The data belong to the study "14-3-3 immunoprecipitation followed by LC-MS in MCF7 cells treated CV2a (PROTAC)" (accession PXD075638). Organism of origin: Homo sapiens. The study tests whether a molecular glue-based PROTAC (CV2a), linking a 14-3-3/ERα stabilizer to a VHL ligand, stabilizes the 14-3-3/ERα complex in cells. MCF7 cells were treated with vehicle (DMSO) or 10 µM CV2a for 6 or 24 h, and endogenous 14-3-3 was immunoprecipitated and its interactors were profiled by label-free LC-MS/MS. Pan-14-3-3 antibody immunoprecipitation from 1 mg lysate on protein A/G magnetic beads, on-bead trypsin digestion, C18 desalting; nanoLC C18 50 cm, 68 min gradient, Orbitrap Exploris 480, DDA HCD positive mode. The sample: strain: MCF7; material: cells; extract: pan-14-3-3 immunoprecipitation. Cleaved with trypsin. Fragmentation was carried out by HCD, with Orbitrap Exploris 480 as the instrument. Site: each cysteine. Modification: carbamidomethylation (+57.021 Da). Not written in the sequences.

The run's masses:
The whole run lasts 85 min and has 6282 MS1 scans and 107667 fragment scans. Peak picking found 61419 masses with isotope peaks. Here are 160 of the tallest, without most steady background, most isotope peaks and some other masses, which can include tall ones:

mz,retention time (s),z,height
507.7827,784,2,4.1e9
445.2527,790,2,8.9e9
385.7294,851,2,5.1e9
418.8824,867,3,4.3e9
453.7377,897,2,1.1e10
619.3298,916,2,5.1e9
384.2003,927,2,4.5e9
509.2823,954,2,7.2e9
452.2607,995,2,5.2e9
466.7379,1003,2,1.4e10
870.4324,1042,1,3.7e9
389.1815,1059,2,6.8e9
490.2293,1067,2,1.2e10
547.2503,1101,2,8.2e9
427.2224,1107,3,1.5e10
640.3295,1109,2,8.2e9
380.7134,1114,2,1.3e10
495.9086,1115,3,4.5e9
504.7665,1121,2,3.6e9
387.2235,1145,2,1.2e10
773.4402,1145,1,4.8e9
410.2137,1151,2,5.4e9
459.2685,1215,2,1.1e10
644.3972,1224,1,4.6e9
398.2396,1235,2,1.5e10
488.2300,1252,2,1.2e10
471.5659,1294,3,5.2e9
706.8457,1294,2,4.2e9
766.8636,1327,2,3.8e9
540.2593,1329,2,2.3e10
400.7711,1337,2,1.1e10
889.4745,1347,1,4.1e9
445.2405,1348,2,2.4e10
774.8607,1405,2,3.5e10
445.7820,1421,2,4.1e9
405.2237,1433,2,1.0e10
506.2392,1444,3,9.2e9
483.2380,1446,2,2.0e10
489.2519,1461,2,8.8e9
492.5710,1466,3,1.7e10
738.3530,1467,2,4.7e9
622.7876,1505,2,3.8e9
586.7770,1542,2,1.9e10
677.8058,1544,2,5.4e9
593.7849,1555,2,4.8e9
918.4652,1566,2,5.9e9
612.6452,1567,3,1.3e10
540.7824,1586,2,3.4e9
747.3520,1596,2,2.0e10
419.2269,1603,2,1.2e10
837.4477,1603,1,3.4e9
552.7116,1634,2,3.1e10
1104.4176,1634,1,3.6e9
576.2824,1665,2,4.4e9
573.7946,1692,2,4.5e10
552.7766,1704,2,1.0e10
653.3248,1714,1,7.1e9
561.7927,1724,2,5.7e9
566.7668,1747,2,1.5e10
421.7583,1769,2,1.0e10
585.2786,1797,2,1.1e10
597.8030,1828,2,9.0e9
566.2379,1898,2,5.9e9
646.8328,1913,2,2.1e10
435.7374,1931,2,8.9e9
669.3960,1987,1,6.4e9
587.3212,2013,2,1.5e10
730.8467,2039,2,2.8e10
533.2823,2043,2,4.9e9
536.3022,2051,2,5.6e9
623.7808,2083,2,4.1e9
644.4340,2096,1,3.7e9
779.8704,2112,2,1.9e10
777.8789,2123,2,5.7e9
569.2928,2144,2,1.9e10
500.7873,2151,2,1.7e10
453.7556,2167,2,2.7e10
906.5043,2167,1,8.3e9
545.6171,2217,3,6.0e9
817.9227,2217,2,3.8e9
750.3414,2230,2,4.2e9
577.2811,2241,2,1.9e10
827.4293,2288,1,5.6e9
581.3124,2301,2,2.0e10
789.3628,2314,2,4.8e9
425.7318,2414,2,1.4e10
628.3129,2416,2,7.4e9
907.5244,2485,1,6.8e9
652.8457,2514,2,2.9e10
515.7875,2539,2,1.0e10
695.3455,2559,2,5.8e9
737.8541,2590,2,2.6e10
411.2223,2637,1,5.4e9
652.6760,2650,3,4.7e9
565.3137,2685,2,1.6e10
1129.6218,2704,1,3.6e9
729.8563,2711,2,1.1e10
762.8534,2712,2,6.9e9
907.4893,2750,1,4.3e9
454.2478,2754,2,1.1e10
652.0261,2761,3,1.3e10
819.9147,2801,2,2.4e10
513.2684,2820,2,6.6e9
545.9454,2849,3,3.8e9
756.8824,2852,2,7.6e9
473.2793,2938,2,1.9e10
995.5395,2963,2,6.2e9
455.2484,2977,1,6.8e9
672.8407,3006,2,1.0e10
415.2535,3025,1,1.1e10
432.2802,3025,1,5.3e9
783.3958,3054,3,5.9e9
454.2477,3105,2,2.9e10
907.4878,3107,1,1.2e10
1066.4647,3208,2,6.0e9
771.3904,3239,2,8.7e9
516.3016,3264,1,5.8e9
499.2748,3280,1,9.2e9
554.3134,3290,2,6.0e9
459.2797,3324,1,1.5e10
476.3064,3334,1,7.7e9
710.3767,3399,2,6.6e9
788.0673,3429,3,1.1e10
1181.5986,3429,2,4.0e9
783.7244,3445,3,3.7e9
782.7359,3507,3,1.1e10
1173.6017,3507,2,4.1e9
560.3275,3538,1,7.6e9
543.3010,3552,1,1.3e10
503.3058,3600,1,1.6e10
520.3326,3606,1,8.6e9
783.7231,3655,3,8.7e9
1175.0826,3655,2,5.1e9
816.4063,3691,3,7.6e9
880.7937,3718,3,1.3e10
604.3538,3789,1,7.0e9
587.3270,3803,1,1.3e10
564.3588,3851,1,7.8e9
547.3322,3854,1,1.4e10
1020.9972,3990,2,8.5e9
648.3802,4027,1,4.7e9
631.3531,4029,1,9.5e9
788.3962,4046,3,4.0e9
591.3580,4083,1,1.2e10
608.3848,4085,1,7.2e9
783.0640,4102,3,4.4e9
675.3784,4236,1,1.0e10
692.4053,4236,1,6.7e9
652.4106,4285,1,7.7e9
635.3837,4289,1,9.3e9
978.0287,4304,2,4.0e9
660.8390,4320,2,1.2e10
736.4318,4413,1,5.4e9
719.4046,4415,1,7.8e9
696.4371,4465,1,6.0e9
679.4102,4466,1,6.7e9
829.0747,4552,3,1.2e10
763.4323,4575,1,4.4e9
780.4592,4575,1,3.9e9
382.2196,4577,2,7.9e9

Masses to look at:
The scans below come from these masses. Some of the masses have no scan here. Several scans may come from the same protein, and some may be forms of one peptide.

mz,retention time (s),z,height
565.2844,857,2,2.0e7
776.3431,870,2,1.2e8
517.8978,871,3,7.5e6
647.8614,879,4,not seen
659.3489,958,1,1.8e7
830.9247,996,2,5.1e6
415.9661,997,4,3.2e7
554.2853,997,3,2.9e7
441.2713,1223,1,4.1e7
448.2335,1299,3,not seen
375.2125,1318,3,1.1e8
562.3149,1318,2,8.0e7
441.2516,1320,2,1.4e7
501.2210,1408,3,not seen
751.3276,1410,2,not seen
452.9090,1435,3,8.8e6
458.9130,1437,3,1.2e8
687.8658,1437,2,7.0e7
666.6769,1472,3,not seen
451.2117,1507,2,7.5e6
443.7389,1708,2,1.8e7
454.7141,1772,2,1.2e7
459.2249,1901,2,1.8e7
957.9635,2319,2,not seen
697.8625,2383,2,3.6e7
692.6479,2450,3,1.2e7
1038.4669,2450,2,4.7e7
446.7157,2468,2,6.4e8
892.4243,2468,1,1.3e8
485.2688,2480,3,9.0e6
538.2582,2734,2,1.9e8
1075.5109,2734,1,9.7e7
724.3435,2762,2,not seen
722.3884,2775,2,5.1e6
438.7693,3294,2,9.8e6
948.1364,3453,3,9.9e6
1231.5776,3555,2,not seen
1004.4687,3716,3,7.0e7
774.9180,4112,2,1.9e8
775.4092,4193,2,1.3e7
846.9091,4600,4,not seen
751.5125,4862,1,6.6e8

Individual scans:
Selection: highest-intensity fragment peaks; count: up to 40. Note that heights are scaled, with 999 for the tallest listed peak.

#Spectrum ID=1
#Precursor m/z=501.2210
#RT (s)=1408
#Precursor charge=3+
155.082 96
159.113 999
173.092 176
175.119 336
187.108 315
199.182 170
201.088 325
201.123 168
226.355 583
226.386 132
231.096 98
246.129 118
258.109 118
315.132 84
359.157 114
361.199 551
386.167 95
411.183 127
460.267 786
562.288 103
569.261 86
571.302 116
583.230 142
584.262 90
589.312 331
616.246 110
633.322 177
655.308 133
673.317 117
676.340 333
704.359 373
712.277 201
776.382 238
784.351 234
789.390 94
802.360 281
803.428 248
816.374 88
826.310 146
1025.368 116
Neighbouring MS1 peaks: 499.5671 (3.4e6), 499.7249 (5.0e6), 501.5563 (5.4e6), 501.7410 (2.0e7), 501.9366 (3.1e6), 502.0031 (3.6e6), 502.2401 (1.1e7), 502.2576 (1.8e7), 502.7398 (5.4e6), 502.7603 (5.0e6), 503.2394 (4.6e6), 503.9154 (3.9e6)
Possible sequences:
1. CLHGDENSEVWR (0.99)
Interpreted peaks:
y1 175.119
a2 246.129
y2 361.199
b3 411.183
y3 460.267
y4-H2O 571.302
b5 583.230
y4 589.312
y5 676.340
b6 712.277
b7 826.310
b9-NH3 1025.368

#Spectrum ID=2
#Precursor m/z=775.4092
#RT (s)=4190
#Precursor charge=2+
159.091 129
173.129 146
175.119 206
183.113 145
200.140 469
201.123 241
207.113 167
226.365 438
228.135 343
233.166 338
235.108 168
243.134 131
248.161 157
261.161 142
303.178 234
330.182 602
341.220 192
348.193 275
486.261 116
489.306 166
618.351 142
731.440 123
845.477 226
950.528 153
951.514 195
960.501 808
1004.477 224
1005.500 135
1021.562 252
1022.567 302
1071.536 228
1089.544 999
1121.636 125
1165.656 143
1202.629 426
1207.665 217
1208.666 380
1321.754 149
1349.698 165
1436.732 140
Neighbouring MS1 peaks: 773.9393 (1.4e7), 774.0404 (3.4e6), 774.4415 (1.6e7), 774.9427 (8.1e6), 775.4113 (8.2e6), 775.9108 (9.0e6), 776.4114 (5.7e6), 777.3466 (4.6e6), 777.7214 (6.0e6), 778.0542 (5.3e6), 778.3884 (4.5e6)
Possible sequences:
1. ISFLEN[Deamidated]NLEQLTK (0.95)
Interpreted peaks:
a2 173.129
b2-H2O 183.113
internal NL-CO 200.140
b2 201.123
internal SF-CO 207.113
internal NL 228.135
internal FL-CO 233.166
internal SF 235.108
internal LE 243.134
y2 248.161
internal FL 261.161
b3-H2O 330.182
b3 348.193
y4 489.306
y5 618.351
y6 731.440
y7 845.477
y8 960.501
y9-H2O 1071.536
y9 1089.544
y10 1202.629
y11 1349.698
y12 1436.732

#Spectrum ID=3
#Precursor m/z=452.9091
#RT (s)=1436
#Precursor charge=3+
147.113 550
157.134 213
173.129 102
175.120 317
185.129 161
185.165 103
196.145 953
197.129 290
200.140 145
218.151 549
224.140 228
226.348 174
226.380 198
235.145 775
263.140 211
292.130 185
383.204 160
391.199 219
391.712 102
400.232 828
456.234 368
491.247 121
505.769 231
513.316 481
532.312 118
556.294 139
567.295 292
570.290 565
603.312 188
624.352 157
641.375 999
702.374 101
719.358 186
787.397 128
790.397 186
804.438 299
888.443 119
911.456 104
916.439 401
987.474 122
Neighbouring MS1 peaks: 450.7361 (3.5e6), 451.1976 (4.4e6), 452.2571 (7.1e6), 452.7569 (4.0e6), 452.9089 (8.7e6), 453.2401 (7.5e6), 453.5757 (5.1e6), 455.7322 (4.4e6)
Possible sequences:
1. QIS[Dehydrated]SLRDEVEAK (0.10)
2. QISS[Dehydrated]LRDEVEAK (0.10)
3. QISSLRD[Dehydrated]EVEAK (0.05)
Interpreted peaks (best match):
y1 147.113
y2-H2O 200.140
y2 218.151
b2-H2O 224.140
b7^2+ 391.712
b8^2+ 456.234
b9^2+ 505.769
b10^2+ 570.290
b8 911.456

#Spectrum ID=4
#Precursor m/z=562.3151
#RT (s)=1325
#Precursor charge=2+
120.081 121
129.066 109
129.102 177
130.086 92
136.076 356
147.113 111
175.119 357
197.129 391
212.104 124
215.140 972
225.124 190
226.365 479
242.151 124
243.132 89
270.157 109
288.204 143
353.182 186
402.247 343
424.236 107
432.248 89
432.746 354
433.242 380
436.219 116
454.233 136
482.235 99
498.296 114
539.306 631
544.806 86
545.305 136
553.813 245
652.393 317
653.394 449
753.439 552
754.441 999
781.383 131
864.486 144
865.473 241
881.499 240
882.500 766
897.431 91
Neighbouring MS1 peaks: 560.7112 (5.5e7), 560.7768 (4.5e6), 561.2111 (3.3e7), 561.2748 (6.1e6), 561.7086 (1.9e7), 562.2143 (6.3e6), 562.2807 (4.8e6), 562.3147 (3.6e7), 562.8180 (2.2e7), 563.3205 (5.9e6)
Possible sequences:
1. ELQTLHNLR (0.99)
Interpreted peaks:
y1 175.119
a2 215.140
b2-H2O 225.124
internal LQ 242.151
b2 243.132
y4^2+ 270.157
y2 288.204
b3-H2O 353.182
y3 402.247
y7-H2O^2+ 432.248
b4-H2O 454.233
y4 539.306
y5 652.393
y6 753.439
y7 881.499

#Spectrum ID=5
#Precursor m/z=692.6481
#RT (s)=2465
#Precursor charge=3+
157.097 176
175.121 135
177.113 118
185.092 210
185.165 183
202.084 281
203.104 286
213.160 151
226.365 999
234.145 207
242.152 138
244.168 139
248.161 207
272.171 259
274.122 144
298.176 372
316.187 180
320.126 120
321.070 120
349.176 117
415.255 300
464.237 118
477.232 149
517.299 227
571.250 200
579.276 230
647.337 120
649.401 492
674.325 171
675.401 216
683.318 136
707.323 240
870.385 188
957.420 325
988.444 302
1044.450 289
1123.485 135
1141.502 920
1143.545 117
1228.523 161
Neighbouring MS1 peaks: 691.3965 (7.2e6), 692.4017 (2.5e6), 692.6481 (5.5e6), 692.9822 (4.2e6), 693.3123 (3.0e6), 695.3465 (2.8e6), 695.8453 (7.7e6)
Possible sequences:
1. TTIVICCSPSSYNESETK (0.99)
Interpreted peaks:
b2-H2O 185.092
internal IV-CO 185.165
b2 203.104
internal IV 213.160
y2 248.161
internal IC 274.122
b3-H2O 298.176
b3 316.187
internal CC 321.070
b4 415.255
y4 464.237
y10^2+ 571.250
y6 707.323
y7 870.385
y8 957.420
y9 1044.450
y10-H2O 1123.485
y10 1141.502
y11 1228.523

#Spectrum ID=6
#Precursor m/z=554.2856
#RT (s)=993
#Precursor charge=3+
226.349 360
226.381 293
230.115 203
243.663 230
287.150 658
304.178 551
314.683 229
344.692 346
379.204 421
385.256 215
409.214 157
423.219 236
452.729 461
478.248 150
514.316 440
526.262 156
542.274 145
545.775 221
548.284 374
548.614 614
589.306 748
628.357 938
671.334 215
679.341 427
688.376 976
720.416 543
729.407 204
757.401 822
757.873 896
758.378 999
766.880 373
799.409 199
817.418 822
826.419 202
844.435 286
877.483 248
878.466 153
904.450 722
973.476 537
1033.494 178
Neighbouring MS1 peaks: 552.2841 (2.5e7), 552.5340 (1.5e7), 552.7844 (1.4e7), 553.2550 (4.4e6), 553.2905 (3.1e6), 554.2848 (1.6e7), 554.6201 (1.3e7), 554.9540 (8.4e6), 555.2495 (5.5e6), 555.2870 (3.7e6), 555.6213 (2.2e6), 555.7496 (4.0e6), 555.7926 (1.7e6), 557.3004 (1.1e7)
Possible sequences:
1. FRPLNESEVNRGDK (0.99)
Interpreted peaks:
b2-NH3 287.150
b2 304.178
b5^2+ 314.683
y6^2+ 344.692
b6^2+ 379.204
y7^2+ 409.214
y8^2+ 452.729
b4 514.316
parent-H2O^3+ 548.284
parent-NH3^3+ 548.614
y5 589.306
b5 628.357
y12^2+ 679.341
y6 688.376
a6 729.407
b6 757.401
b13^2+ 757.873
b13^2+ iso1 758.378
y7-H2O 799.409
y7 817.418
b7-H2O 826.419
b7 844.435
y8 904.450
b8 973.476
y9 1033.494

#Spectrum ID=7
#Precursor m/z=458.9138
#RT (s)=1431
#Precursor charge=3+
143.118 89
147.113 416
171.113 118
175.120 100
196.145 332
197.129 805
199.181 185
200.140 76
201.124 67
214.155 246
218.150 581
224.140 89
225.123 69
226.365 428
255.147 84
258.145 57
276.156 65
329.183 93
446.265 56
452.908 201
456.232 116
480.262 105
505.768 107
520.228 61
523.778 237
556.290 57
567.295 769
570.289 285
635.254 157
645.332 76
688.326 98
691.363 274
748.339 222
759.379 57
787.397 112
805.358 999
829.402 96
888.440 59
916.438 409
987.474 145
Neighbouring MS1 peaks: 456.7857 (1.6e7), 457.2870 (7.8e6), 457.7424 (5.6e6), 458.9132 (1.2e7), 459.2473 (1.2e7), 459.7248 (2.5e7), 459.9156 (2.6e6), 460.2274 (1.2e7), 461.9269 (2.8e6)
Possible sequences:
1. QISSLRDEVEAK (0.99)
Interpreted peaks:
y1 147.113
y2-H2O 200.140
y2-NH3 201.124
a2 214.155
y2 218.150
b2-H2O 224.140
b2-NH3 225.123
b3 329.183
y4 446.265
parent-H2O^3+ 452.908
b8-H2O^2+ 456.232
y8^2+ 480.262
b9-H2O^2+ 505.768
y9^2+ 523.778
y10^2+ 567.295
b10-H2O^2+ 570.289
y7-NH3 829.402
Probably mixed in: IGLDDEEK (2+), giving b2 171.113, y2 276.156, y4 520.228, y5 635.254, y6 748.339, y7 805.358

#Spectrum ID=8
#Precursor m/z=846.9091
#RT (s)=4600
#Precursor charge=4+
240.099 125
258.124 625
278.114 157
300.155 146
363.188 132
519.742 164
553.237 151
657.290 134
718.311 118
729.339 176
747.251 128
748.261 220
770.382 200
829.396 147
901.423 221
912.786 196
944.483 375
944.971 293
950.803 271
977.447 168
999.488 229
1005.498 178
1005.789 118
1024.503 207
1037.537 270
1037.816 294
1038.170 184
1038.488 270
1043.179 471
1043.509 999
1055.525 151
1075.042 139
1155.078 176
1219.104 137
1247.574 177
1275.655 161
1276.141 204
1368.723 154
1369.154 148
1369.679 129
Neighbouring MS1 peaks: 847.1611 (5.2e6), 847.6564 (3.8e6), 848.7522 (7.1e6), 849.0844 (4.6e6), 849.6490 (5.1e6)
Possible sequences:
1. AWGGYNGELQSLRPILGDFSNAHMIMYSEK (0.90)
Interpreted peaks:
b2 258.124
internal GGY 278.114
internal GEL 300.155
y3 363.188
y8^2+ 519.742
y5 657.290
y12^2+ 729.339
y6 770.382
y7 901.423
y24^3+ 912.786
y25^3+ 950.803
y8 1038.488
y28^3+ 1043.179
y28^3+ iso1 1043.509
y20^2+ 1155.078
y21^2+ 1219.104
y22^2+ 1275.655

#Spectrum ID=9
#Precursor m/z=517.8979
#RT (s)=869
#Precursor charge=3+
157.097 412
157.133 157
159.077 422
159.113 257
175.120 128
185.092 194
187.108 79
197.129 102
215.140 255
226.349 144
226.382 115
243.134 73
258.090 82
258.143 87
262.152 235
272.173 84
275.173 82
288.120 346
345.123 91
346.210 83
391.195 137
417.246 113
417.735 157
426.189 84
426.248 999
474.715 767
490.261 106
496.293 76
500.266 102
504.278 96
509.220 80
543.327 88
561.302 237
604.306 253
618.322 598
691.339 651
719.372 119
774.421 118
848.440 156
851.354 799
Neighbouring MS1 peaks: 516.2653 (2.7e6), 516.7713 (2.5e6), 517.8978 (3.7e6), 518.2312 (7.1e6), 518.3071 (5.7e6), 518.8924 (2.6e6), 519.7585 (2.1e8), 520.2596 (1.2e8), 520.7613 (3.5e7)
Possible sequences:
1. SAEIDSDDTGGSAAQK (0.99)
Interpreted peaks:
b2 159.077
y2-NH3 258.143
y2 275.173
b3 288.120
y3 346.210
y4 417.246
y5 504.278
y6 561.302
y7 618.322
y8 719.372

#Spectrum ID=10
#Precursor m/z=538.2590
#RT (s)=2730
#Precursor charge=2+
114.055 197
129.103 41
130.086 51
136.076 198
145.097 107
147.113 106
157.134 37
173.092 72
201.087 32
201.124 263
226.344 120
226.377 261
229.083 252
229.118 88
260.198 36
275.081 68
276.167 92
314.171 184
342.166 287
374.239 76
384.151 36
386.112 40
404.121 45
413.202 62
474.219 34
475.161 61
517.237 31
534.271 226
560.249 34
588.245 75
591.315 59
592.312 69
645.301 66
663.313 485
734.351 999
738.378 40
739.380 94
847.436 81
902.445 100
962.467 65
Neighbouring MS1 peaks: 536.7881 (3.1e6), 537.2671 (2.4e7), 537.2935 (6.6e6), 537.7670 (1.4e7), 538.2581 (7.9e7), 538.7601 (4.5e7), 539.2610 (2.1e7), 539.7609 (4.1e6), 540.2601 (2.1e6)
Possible sequences:
1. [Acetyl]-ADLAECNIK (0.99)
Interpreted peaks:
b1 114.055
y1-H2O 129.103
y1-NH3 130.086
y1 147.113
a2 201.087
internal DL-CO 201.124
b2 229.083
internal DL 229.118
y2 260.198
internal CN 275.081
a3 314.171
b3 342.166
y3 374.239
internal ECN-H2O 386.112
internal ECN 404.121
b4 413.202
internal AECN 475.161
y4 534.271
y5-H2O 645.301
y5 663.313
y6 734.351
y7 847.436
y8 962.467

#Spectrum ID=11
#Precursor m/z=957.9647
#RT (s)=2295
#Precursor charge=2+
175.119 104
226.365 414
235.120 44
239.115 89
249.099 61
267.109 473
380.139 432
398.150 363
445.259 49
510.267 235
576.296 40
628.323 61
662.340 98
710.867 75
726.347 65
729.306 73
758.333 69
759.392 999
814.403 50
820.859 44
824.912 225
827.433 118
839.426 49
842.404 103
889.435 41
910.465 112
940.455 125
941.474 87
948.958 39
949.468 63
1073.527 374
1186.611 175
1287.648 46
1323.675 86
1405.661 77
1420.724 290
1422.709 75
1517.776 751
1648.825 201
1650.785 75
Possible sequences:
1. HEMPPHIYAITDTAYR (0.99)
Interpreted peaks:
y1 175.119
internal PH 235.120
a2 239.115
b2-H2O 249.099
b2 267.109
b3-H2O 380.139
b3 398.150
internal PPHI 445.259
y4 510.267
y11^2+ 662.340
y12^2+ 710.867
y6 726.347
y13^2+ 759.392
a7 814.403
y14^2+ 824.912
y7 839.426
b7 842.404
y15^2+ 889.435
y8 910.465
parent-H2O^2+ 948.958
parent-H2O^2+ iso1 949.468
y9 1073.527
y10 1186.611
y11 1323.675
b12 1405.661
y12 1420.724
y13 1517.776
y14 1648.825

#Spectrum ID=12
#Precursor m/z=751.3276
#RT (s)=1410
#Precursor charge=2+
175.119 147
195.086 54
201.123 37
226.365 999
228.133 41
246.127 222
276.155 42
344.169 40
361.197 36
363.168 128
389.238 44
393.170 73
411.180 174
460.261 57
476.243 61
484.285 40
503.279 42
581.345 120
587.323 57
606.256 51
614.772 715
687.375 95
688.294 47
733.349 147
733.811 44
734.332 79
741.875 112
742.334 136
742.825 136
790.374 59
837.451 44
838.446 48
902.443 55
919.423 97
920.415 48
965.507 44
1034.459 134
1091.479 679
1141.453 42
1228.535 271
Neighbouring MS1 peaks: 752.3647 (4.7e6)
The same neutral mass as scan 1, in a different charge state and at about the same time. Shared peaks include scan 1's b3, y1, y2 and y3.
Possible sequences:
1. CLHGDENSEVWR (0.99)
Interpreted peaks:
y1 175.119
internal HG 195.086
a2 246.127
y2-NH3 344.169
y2 361.197
b3-H2O 393.170
b3 411.180
y3 460.261
y10-NH3^2+ 606.256
y10^2+ 614.772
parent-H2O^2+ 742.334
parent-NH3^2+ 742.825
y6 790.374
y7 919.423
y8 1034.459
y9 1091.479
b10 1141.453
y10 1228.535

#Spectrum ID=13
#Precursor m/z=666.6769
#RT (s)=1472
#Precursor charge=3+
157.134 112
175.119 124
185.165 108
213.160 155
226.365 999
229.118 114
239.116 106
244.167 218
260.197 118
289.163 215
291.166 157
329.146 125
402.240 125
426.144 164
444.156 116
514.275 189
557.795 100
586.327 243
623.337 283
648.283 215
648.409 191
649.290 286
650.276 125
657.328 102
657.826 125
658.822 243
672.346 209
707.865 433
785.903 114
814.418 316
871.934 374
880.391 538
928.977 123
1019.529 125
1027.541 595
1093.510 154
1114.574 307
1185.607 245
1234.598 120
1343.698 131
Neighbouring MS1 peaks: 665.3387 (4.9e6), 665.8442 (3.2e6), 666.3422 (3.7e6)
Possible sequences:
1. AALDGGVASAASPESKPSPGTK (0.90)
Interpreted peaks:
internal DGGV 329.146
y4 402.240
y10^2+ 514.275
y11^2+ 557.795
y6 586.327
y14^2+ 672.346
y15^2+ 707.865
y17^2+ 785.903
y18^2+ 814.418
y19^2+ 871.934
y10 1027.541
y11 1114.574
y12 1185.607
y14 1343.698

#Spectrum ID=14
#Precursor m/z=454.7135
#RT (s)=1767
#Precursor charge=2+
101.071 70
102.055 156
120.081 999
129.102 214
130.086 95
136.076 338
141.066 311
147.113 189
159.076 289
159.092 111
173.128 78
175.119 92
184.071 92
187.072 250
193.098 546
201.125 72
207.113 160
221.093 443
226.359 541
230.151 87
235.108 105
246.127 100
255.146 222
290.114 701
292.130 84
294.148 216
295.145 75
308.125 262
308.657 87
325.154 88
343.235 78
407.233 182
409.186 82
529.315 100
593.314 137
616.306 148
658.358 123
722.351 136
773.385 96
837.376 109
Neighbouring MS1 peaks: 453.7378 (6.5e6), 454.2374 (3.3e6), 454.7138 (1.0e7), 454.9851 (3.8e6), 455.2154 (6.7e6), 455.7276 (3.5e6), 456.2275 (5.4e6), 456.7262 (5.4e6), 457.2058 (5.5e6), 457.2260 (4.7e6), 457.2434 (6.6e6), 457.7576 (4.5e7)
Possible sequences:
1. ADEWLM[Oxidation]K (0.99)
Interpreted peaks:
immonium E 102.055
y1-H2O 129.102
y1-NH3 130.086
y1 147.113
a2 159.076
immonium W 159.092
b2 187.072
y2-CH4SO 230.151
y2 294.148
y3-CH4SO 343.235
y3 407.233
y4-CH4SO 529.315
y4 593.314
y5-CH4SO 658.358
y5 722.351
y6-CH4SO 773.385
y6 837.376

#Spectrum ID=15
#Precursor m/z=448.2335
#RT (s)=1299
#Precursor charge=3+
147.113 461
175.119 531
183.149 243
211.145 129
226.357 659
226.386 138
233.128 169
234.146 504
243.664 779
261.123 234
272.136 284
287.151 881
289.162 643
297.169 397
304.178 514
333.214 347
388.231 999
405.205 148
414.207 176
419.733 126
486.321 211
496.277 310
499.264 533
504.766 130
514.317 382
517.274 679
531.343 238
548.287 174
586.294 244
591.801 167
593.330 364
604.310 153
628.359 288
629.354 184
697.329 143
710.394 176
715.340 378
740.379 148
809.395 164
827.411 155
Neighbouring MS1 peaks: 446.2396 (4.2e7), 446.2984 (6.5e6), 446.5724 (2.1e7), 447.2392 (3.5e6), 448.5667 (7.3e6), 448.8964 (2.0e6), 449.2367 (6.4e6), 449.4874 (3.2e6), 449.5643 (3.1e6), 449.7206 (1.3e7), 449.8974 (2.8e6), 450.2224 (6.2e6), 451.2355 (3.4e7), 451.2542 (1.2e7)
Relative to scan 6, the neutral mass is about 318.16 Da lighter. Recurring here: that scan's b2, b4 and b5. Shifted by that mass: that scan's y8 to 586.294 (y5 here), y9 to 715.340 (y6 here).
Possible sequences:
1. FRPLNES[Dehydrated]EVNR (0.55)
2. FRPLNE[Dehydrated]SEVNR (0.25)
3. FRPLNESE[Dehydrated]VNR (0.05)
Interpreted peaks (best match):
y1 175.119
internal PL-CO 183.149
internal PL 211.145
y2-NH3 272.136
b2-NH3 287.151
y2 289.162
b2 304.178
y3 388.231
b7-NH3^2+ 405.205
a4 486.321
y4-H2O 499.264
b4 514.317
y4 517.274
y5 586.294
b5 628.359
y6-H2O 697.329
y6 715.340
b6-NH3 740.379
b7-NH3 809.395

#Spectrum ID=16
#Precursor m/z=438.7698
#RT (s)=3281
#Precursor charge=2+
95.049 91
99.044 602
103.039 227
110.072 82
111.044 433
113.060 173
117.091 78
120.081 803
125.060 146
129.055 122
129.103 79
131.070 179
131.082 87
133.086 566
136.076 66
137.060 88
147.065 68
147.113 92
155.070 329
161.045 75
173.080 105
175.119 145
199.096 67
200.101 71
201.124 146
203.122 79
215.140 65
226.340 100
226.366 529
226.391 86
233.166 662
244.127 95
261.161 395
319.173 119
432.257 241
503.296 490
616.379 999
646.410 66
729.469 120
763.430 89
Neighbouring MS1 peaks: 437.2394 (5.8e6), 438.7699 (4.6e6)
Possible sequences:
1. FLLALGSR (0.90)
2. FLIGKGGGK (0.05)
Interpreted peaks (best match):
immonium F 120.081
y1 175.119
a2 233.166
b2 261.161
y3 319.173
y4 432.257
y5 503.296
y6 616.379
y7 729.469

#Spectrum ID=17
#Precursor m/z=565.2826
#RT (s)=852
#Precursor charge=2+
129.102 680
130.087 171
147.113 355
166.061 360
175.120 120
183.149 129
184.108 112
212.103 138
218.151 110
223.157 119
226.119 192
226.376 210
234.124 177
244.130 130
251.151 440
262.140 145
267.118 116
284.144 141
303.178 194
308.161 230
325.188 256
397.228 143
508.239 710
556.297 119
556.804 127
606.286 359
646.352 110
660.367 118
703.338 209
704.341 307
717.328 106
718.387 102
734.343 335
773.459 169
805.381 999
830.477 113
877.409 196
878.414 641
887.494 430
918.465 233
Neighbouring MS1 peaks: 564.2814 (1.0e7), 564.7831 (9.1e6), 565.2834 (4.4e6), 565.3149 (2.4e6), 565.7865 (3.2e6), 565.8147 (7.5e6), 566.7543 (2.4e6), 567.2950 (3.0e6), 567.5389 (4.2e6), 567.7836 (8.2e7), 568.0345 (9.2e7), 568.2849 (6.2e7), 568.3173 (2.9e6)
Possible sequences:
1. NPIAQSTDGAR (0.99)
Interpreted peaks:
y1 175.120
a2 184.108
b2 212.103
y3 303.178
b3-NH3 308.161
b3 325.188
y6 606.286
y7 734.343
y8 805.381
y9 918.465

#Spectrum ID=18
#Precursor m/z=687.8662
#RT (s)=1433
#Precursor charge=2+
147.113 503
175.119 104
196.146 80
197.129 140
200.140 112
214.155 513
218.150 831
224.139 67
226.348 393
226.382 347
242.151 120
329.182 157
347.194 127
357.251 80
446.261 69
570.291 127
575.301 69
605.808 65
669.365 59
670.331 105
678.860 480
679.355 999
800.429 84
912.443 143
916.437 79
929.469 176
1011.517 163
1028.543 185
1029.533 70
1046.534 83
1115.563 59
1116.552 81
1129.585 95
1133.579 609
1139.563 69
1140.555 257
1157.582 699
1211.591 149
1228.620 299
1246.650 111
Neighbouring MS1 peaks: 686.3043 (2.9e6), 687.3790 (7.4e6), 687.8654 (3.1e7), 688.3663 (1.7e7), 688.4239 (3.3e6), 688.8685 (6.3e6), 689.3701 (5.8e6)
The same neutral mass as scan 7, in a different charge state and at about the same time. Recurring here: scan 7's b3, y1, y2 and y4.
Possible sequences:
1. QISSLRDEVEAK (0.99)
Interpreted peaks:
y1 147.113
y2-H2O 200.140
a2 214.155
y2 218.150
b2-H2O 224.139
b2 242.151
b3 329.182
y3 347.194
y4 446.261
b10-H2O^2+ 570.291
y5 575.301
b11-H2O^2+ 605.808
parent-H2O^2+ 678.860
parent-NH3^2+ 679.355
b7 800.429
b8-NH3 912.443
b8 929.469
b9-NH3 1011.517
b9 1028.543
y9-NH3 1029.533
y10-H2O 1115.563
y10-NH3 1116.552
a10 1129.585
y10 1133.579
b10-H2O 1139.563
b10-NH3 1140.555
b10 1157.582
b11-NH3 1211.591
b11 1228.620
y11 1246.650

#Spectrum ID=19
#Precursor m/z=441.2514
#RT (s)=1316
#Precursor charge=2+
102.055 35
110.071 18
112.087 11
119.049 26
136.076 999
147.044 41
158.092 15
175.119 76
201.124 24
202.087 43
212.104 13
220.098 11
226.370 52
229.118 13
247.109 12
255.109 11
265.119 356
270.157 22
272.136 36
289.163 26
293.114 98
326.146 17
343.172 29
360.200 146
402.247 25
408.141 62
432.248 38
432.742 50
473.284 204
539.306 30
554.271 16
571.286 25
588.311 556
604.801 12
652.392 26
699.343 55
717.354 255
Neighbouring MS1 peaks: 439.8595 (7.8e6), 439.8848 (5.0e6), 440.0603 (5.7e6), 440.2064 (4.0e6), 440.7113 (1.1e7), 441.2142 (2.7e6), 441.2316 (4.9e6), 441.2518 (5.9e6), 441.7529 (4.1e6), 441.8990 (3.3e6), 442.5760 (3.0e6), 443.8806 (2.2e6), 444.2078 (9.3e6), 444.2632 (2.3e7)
Against scan 4, the neutral mass is about 242.13 Da lighter. The two peak together, so the shorter may have broken off the longer in the ion source. The peaks in common include scan 4's y1, y3, y4, y4^2+ and y5.
Possible sequences:
1. QTLHNLR (0.70)
Interpreted peaks:
immonium H 110.071
immonium R-NH3 112.087
y1-NH3 158.092
y1 175.119
b2-H2O 212.104
y4^2+ 270.157
y3 402.247
parent-H2O^2+ 432.248
parent-NH3^2+ 432.742
y4 539.306
y5 652.392

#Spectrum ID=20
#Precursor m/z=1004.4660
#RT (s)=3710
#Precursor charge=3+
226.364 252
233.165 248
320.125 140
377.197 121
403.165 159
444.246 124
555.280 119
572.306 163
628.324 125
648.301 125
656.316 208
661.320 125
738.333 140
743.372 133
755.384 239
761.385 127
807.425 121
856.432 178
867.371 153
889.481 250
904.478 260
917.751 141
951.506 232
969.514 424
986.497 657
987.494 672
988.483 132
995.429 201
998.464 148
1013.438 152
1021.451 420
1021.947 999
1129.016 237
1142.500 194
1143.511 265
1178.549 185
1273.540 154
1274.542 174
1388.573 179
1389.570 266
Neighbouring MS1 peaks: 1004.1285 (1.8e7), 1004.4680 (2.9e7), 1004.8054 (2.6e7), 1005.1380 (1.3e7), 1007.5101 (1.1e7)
Possible sequences:
1. FLSNGHVTIPGQQDKDMFQETMEAMR as its M+1 isotope (0.50)
2. FLSNGHVTIPGQQ[Deamidated]DKDMFQETMEAMR (0.20)
3. FLSNGHVTIPGQ[Deamidated]QDKDMFQETMEAMR (0.20)
Interpreted peaks (best match):
a2 233.165
y3 377.197
a6 628.324
b6 656.316
y6 738.333
b7 755.384
b8 856.432
y7 867.371
b9-H2O 951.506
b9 969.514
y8 995.429
parent-NH3^3+ 998.464
y17^2+ 1021.451
y17^2+ iso1 1021.947
y9 1142.500
y9 iso1 1143.511
b21-H2O^2+ 1178.549
y10 1273.540
y10 iso1 1274.542
y11 1388.573
y11 iso1 1389.570

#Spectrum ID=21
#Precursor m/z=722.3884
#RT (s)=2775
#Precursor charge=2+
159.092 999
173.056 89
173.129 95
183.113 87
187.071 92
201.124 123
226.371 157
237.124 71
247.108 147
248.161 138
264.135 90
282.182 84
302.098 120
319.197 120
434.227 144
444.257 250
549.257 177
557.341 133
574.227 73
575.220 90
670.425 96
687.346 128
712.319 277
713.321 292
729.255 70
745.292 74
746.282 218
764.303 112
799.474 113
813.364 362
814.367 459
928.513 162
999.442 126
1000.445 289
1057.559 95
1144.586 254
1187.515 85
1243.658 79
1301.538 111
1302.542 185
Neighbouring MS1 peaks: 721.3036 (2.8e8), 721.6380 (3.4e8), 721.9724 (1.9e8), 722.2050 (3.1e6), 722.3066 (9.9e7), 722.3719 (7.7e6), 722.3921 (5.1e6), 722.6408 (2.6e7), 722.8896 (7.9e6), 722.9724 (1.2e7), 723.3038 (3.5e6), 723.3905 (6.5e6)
Possible sequences:
1. VTVSEEEILPATR (0.99)
Interpreted peaks:
a2 173.129
b2-H2O 183.113
b2 201.124
b3-H2O 282.182
y4 444.257
y5 557.341
y6 670.425
y7 799.474
y8 928.513
y9 1057.559
y10 1144.586
y11 1243.658
Probably mixed in: QYANDNGVDGEWTYDDATK (3+), giving y2 248.161, y3 319.197, y4 434.227, y5 549.257, y6 712.319, y7 813.364, y8 999.442

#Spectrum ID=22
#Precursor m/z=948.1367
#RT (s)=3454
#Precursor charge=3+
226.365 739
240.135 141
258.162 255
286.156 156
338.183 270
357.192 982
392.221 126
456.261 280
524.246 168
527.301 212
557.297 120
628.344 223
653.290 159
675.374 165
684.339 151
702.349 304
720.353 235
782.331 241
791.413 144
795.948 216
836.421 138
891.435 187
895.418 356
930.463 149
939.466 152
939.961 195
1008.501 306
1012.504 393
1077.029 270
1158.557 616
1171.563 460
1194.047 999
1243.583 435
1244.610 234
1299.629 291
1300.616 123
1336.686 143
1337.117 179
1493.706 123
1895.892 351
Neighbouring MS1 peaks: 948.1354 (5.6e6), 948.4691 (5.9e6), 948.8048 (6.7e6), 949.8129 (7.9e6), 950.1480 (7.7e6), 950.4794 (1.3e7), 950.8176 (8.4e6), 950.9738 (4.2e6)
Possible sequences:
1. GIWVAYEKPGFTGHQYLLEEGEYR (0.99)
Interpreted peaks:
internal WV-CO 258.162
internal WV 286.156
y2 338.183
b3 357.192
b4 456.261
y4 524.246
b5 527.301
y5 653.290
y6 782.331
b15^2+ 836.421
y22^3+ 891.435
y7 895.418
b8-NH3 930.463
y8 1008.501
y17^2+ 1012.504
y18^2+ 1077.029
y19^2+ 1158.557
y9 1171.563
b22-NH3^2+ 1244.610
y10 1299.629
y12 1493.706
y16 1895.892

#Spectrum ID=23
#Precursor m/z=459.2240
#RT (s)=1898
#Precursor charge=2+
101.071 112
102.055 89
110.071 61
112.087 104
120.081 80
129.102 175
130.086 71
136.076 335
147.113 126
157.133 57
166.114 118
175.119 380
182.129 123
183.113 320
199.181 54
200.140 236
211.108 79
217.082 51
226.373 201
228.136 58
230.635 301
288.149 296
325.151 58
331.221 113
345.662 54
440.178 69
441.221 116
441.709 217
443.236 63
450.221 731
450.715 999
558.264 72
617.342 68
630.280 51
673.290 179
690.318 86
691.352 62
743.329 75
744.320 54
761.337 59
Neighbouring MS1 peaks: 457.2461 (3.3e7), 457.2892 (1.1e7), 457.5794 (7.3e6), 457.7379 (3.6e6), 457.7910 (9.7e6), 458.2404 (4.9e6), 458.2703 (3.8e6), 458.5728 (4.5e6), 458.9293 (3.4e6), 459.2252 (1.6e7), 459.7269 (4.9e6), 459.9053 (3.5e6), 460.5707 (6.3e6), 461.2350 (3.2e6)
Possible sequences:
1. QVDDERR (0.95)
Interpreted peaks:
a1 101.071
immonium E 102.055
immonium R-NH3 112.087
y1 175.119
a2 200.140
b2-NH3 211.108
b2 228.136
y4^2+ 288.149
b3-H2O 325.151
y2 331.221
y5^2+ 345.662
b4-H2O 440.178
y3-NH3 443.236
parent-H2O^2+ 450.221
parent-NH3^2+ 450.715
y4-NH3 558.264
y5-NH3 673.290
y5 690.318
b6 743.329

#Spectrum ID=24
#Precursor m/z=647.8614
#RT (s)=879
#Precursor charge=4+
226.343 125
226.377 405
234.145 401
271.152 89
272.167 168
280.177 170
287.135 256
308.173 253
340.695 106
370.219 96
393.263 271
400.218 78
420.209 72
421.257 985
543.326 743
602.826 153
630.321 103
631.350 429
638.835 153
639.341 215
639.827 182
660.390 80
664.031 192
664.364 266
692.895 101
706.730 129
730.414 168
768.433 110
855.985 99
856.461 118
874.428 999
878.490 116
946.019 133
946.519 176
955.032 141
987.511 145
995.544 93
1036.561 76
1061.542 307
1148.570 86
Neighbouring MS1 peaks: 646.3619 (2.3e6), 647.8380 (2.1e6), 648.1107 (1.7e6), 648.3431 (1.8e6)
Possible sequences:
1. SAQIAKPIRPGQHPAASPTHPSAIR (0.90)
Interpreted peaks:
y5^2+ 272.167
b3 287.135
y6^2+ 340.695
b4 400.218
y5 543.326
y12^2+ 602.826
y19^3+ 664.031
y19^3+ iso1 664.364
b13^2+ 692.895
y20^3+ 706.730
y21^3+ 730.414
b15-NH3^2+ 768.433
b17^2+ 855.985
y8 878.490
b19-H2O^2+ 946.019
b19-NH3^2+ 946.519
b19^2+ 955.032
y19^2+ 995.544
y10 1036.561

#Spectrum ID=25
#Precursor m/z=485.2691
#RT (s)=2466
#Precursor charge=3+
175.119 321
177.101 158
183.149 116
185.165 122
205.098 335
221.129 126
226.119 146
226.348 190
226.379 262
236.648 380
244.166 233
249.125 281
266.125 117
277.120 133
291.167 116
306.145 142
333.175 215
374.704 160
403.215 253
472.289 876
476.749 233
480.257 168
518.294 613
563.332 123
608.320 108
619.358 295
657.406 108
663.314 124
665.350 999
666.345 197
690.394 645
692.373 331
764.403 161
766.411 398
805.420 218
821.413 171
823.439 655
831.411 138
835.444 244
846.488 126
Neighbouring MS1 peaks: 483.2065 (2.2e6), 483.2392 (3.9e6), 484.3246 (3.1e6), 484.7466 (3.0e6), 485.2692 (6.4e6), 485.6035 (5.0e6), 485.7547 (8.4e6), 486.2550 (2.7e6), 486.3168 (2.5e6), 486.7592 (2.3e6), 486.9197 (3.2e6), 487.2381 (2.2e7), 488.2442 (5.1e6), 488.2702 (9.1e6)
Possible sequences:
1. HQTLQGVAFPISR (0.99)
Interpreted peaks:
y1 175.119
y4^2+ 236.648
b2 266.125
b6^2+ 333.175
y4 472.289
b4 480.257
b5 608.320
y5 619.358
y6 690.394
b7 764.403
b8 835.444
y8 846.488

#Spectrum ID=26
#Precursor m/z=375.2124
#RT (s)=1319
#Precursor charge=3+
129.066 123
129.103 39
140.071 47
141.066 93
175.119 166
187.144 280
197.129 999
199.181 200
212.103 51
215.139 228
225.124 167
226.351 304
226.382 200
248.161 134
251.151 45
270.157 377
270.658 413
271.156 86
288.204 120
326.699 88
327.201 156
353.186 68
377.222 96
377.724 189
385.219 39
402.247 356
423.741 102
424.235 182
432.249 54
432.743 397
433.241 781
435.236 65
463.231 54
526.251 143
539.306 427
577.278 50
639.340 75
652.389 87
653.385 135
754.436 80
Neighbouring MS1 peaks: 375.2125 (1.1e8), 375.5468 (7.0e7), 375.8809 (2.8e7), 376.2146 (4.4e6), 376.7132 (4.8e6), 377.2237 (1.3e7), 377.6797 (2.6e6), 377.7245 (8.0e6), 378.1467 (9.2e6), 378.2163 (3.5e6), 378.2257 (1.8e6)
The same neutral mass as scan 4, in a different charge state and at about the same time. The peaks in common include that scan's y1, y2, y3, y4, y4^2+ and y5.
Possible sequences:
1. ELQTLHNLR (0.99)
Interpreted peaks:
y1 175.119
a2 215.139
b2-H2O 225.124
y4^2+ 270.157
y2 288.204
y5^2+ 326.699
b3-H2O 353.186
y6^2+ 377.222
y3-NH3 385.219
y3 402.247
y7-H2O^2+ 432.249
y7-NH3^2+ 432.743
y4 539.306
y5 652.389

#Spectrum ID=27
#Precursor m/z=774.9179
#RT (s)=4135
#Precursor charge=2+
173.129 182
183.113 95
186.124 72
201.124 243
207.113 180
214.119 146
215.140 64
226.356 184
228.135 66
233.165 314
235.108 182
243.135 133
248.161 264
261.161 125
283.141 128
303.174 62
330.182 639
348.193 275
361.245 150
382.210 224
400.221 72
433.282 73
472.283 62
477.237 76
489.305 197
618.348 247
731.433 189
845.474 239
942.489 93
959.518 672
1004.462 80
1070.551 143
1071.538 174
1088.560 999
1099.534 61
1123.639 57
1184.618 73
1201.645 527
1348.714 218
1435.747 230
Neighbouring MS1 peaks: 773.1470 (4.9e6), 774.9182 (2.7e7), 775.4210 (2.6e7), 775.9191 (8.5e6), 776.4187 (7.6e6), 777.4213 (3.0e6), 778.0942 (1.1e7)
Relative to scan 2, the neutral mass is about 0.98 Da lighter. Shared peaks include scan 2's b2, b3, y2, y4, y5, y6 and y7. Moved by the same mass: that scan's y8 to 959.518, y9 to 1088.560, y10 to 1201.645, y11 to 1348.714, y12 to 1435.747.
Possible sequences:
1. ISFLENNLEQLTK (0.99)
Interpreted peaks:
a2 173.129
b2-H2O 183.113
b2 201.124
internal SF-CO 207.113
internal LT 215.140
internal NL 228.135
internal FL-CO 233.165
internal SF 235.108
internal LE 243.135
y2 248.161
internal FL 261.161
b3-H2O 330.182
b3 348.193
y3 361.245
internal SFLE 477.237
y4 489.305
y5 618.348
y6 731.433
y7 845.474
y8-NH3 942.489
y8 959.518
y9-H2O 1070.551
y9-NH3 1071.538
y9 1088.560
y10-NH3 1184.618
y10 1201.645
y11 1348.714
y12 1435.747

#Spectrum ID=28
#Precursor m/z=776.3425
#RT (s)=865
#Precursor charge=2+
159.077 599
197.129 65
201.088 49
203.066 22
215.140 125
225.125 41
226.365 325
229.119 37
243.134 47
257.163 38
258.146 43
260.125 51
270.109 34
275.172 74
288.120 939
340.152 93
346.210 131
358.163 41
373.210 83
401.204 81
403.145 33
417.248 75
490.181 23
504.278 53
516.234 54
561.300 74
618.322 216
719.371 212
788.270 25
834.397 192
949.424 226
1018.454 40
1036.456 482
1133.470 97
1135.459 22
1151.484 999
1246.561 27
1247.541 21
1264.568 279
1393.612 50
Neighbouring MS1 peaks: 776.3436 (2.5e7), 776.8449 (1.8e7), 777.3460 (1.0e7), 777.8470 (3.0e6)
The same neutral mass as scan 9, at another charge and at about the same time. Shared peaks include scan 9's b3, y2, y3, y4, y5, y6, y7 and y8.
Possible sequences:
1. SAEIDSDDTGGSAAQK (0.99)
Interpreted peaks:
b2 159.077
internal AE 201.088
internal DS 203.066
internal EI-CO 215.140
internal EI-H2O 225.125
internal ID 229.119
internal EI 243.134
y2-H2O 257.163
y2-NH3 258.146
a3 260.125
b3-H2O 270.109
y2 275.172
b3 288.120
internal EID-H2O 340.152
y3 346.210
internal EID 358.163
a4 373.210
b4 401.204
y4 417.248
y5 504.278
b5 516.234
y6 561.300
y7 618.322
y8 719.371
y9 834.397
y10 949.424
y11-H2O 1018.454
y11 1036.456
y12-H2O 1133.470
y12 1151.484
y13-H2O 1246.561
y13-NH3 1247.541
y13 1264.568
y14 1393.612

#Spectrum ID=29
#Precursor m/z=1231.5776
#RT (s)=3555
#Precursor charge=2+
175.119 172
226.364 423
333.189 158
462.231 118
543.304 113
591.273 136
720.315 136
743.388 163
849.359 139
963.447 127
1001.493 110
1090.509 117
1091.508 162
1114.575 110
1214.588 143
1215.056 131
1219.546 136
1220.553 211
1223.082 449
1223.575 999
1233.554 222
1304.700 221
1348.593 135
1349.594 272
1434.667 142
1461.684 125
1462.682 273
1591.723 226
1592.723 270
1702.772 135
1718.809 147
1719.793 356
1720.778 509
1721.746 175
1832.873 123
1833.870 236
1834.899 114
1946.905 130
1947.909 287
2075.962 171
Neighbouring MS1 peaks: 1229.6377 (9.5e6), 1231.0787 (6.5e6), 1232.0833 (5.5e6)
Possible sequences:
1. KMQQNIQ[Deamidated]ELEEQLEEEESAR (0.55)
2. KMQQNIQELEEQLEEEESAR as its M+1 isotope (0.25)
3. KMQQN[Deamidated]IQELEEQLEEEESAR (0.05)
Interpreted peaks (best match):
y1 175.119
y3 333.189
y4 462.231
y5 591.273
y6 720.315
b6 743.388
y7 849.359
y9 1090.509
b9 1114.575
y10 1219.546
parent-NH3^2+ 1223.082
parent-NH3^2+ iso1 1223.575
y11 1348.593
y12 1461.684
y15 1832.873
y15 iso1 1833.870
y16 1946.905
y16 iso1 1947.909

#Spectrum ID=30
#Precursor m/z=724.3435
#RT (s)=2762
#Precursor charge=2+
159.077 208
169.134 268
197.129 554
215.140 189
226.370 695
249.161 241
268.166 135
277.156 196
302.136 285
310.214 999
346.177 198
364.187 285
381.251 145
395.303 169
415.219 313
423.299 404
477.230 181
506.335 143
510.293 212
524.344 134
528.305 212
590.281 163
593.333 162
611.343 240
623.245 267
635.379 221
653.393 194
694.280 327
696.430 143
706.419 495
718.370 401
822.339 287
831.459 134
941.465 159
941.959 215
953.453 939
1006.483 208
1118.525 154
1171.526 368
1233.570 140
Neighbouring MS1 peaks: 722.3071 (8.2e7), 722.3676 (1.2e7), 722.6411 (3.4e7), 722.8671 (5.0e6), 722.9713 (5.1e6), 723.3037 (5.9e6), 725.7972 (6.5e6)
Possible sequences:
1. IYSMPGYTCSIR (0.55)
Interpreted peaks:
a2 249.161
b2 277.156
b3-H2O 346.177
b3 364.187
y8^2+ 477.230
y8 953.453
y10 1171.526

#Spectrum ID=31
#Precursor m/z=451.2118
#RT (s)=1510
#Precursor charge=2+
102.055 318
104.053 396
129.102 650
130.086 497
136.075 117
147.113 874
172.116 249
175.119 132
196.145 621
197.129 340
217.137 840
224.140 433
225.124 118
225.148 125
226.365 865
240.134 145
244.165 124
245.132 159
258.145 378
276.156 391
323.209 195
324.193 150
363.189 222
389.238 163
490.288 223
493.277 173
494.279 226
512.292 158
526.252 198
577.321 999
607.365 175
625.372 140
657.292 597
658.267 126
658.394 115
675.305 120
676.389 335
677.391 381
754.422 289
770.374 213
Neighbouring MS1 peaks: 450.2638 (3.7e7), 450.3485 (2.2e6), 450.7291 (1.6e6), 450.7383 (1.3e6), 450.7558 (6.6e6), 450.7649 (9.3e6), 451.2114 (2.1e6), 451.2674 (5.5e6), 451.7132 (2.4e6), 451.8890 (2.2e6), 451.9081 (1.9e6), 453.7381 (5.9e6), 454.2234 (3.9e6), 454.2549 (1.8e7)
Against scan 8, this peptide measures about 2483.20 Da lighter. The peaks in common include that scan's y3, y5 and y6.
Possible sequences:
1. MIMYSEK (0.99)
Interpreted peaks:
immonium E 102.055
immonium M 104.053
y1-H2O 129.102
y1-NH3 130.086
immonium Y 136.075
y1 147.113
a2 217.137
b2 245.132
y2-H2O 258.145
y2 276.156
y3 363.189
y4 526.252
y5 657.292
y6 770.374

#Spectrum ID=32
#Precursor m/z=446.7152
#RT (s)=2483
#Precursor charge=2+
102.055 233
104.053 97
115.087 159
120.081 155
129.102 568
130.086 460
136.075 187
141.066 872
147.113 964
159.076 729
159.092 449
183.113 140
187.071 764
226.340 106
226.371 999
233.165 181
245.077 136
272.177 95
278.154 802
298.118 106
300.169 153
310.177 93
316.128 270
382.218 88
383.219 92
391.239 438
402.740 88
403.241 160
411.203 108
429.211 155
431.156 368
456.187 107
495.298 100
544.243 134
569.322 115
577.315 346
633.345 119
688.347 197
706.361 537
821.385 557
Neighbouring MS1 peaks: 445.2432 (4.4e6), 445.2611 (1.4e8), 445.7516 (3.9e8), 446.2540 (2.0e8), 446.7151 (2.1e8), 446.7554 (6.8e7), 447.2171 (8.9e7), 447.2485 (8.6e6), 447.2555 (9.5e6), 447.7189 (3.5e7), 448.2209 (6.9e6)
Against scan 14, the neutral mass is about 16.00 Da lighter. Shared peaks include scan 14's b2 and y1. Moved by the same mass: scan 14's y2 to 278.154, y3 to 391.239, y4 to 577.315, y5 to 706.361, y6 to 821.385.
Possible sequences:
1. ADEWLMK (0.99)
Interpreted peaks:
immonium E 102.055
immonium M 104.053
y1-H2O 129.102
y1-NH3 130.086
y1 147.113
a2 159.076
immonium W 159.092
b2 187.071
internal DE 245.077
internal WL-CO 272.177
y2 278.154
internal EW-H2O 298.118
internal WL 300.169
internal EW 316.128
y3 391.239
internal EWL-H2O 411.203
internal EWL 429.211
internal DEW 431.156
internal DEWL 544.243
y4 577.315
y5-H2O 688.347
y5 706.361
y6 821.385

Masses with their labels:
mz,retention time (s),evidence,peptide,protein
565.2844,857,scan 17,NPIAQSTDGAR,FBXO45
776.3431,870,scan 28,SAEIDSDDTGGSAAQK,KIF5B
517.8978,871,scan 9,SAEIDSDDTGGSAAQK,KIF5B
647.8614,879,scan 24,SAQIAKPIRPGQHPAASPTHPSAIR,KIF5B
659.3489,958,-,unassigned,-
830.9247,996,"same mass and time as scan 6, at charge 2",FRPLNESEVNRGDK,KIF5B
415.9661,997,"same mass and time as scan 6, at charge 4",FRPLNESEVNRGDK,KIF5B
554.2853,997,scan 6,FRPLNESEVNRGDK,KIF5B
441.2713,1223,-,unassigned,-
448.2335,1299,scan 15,FRPLNES[Dehydrated]EVNR (site uncertain),KIF5B
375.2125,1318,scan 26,ELQTLHNLR,KIF5B (or a close relative)
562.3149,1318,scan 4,ELQTLHNLR,KIF5B (or a close relative)
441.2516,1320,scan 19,QTLHNLR (uncertain),"KIF5B (or a close relative), if the peptide is right"
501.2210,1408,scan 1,CLHGDENSEVWR,FBXO45
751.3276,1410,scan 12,CLHGDENSEVWR,FBXO45
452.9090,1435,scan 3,QIS[Dehydrated]SLRDEVEAK (only a guess),"KIF5B, if the peptide is right"
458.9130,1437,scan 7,QISSLRDEVEAK,KIF5B
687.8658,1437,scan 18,QISSLRDEVEAK,KIF5B
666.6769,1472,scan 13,AALDGGVASAASPESKPSPGTK,CRYBG1
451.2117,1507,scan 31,MIMYSEK,CRYBG1
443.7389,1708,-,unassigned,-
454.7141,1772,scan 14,ADEWLM[Oxidation]K,MYH9 (or a close relative)
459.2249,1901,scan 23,QVDDERR,MYH9
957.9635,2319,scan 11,HEMPPHIYAITDTAYR,MYH9
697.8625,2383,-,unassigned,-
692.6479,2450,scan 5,TTIVICCSPSSYNESETK,KIF5B
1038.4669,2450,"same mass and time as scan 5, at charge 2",TTIVICCSPSSYNESETK,KIF5B
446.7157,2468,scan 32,ADEWLMK,MYH9 (or a close relative)
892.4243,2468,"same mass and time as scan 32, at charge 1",ADEWLMK,MYH9 (or a close relative)
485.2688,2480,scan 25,HQTLQGVAFPISR,TWF1
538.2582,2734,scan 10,[Acetyl]-ADLAECNIK,KIF5B
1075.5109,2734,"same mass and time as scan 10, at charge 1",[Acetyl]-ADLAECNIK,KIF5B
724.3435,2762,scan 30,IYSMPGYTCSIR (uncertain),"TWF1, if the peptide is right"
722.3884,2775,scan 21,VTVSEEEILPATR,CRYBG1
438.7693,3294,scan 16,FLLALGSR,-
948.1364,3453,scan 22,GIWVAYEKPGFTGHQYLLEEGEYR,CRYBG1
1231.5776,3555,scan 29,KMQQNIQ[Deamidated]ELEEQLEEEESAR (modification uncertain),MYH9
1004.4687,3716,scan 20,FLSNGHVTIPGQQDKDMFQETMEAMR as its M+1 isotope (modification uncertain),MYH9
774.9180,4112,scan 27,ISFLENNLEQLTK,KIF5B (or a close relative)
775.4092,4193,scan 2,ISFLEN[Deamidated]NLEQLTK,KIF5B (or a close relative)
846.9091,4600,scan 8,AWGGYNGELQSLRPILGDFSNAHMIMYSEK,CRYBG1
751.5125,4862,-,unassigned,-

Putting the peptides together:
- Scans 1, 12 and 17: 2 peptides of F-box/SPRY domain-containing protein 1 (FBXO45, P0C2W1). These scans cover residues 69-80 and 135-145 of its 286 residues.
- Scans 2, 4, 5, 6, 7, 9, 10, 15, 18, 24, 26, 27 and 28: 9 peptides of Kinesin-1 heavy chain (KIF5B, P33176). These scans cover residues 2-10, 15-28, 296-313, 715-726, 792-800, 814-829, 832-844 and 917-941 of its 963 residues. 2 of the peptides could also come from a close relative. Scans 3 and 19 may belong here too.
- Scans 8, 13, 21, 22 and 31: 5 peptides of Beta/gamma crystallin domain-containing protein 1 (CRYBG1, Q9Y4K1). These scans cover residues 472-493, 753-765, 1679-1702 and 1706-1735 of its 2131 residues.
- Scans 11, 14, 20, 23, 29 and 32: 5 peptides of Myosin-9 (MYH9, P35579). These scans cover residues 144-159, 302-327, 581-587, 940-959 and 1850-1856 of its 1960 residues. 1 of the peptides could also come from a close relative.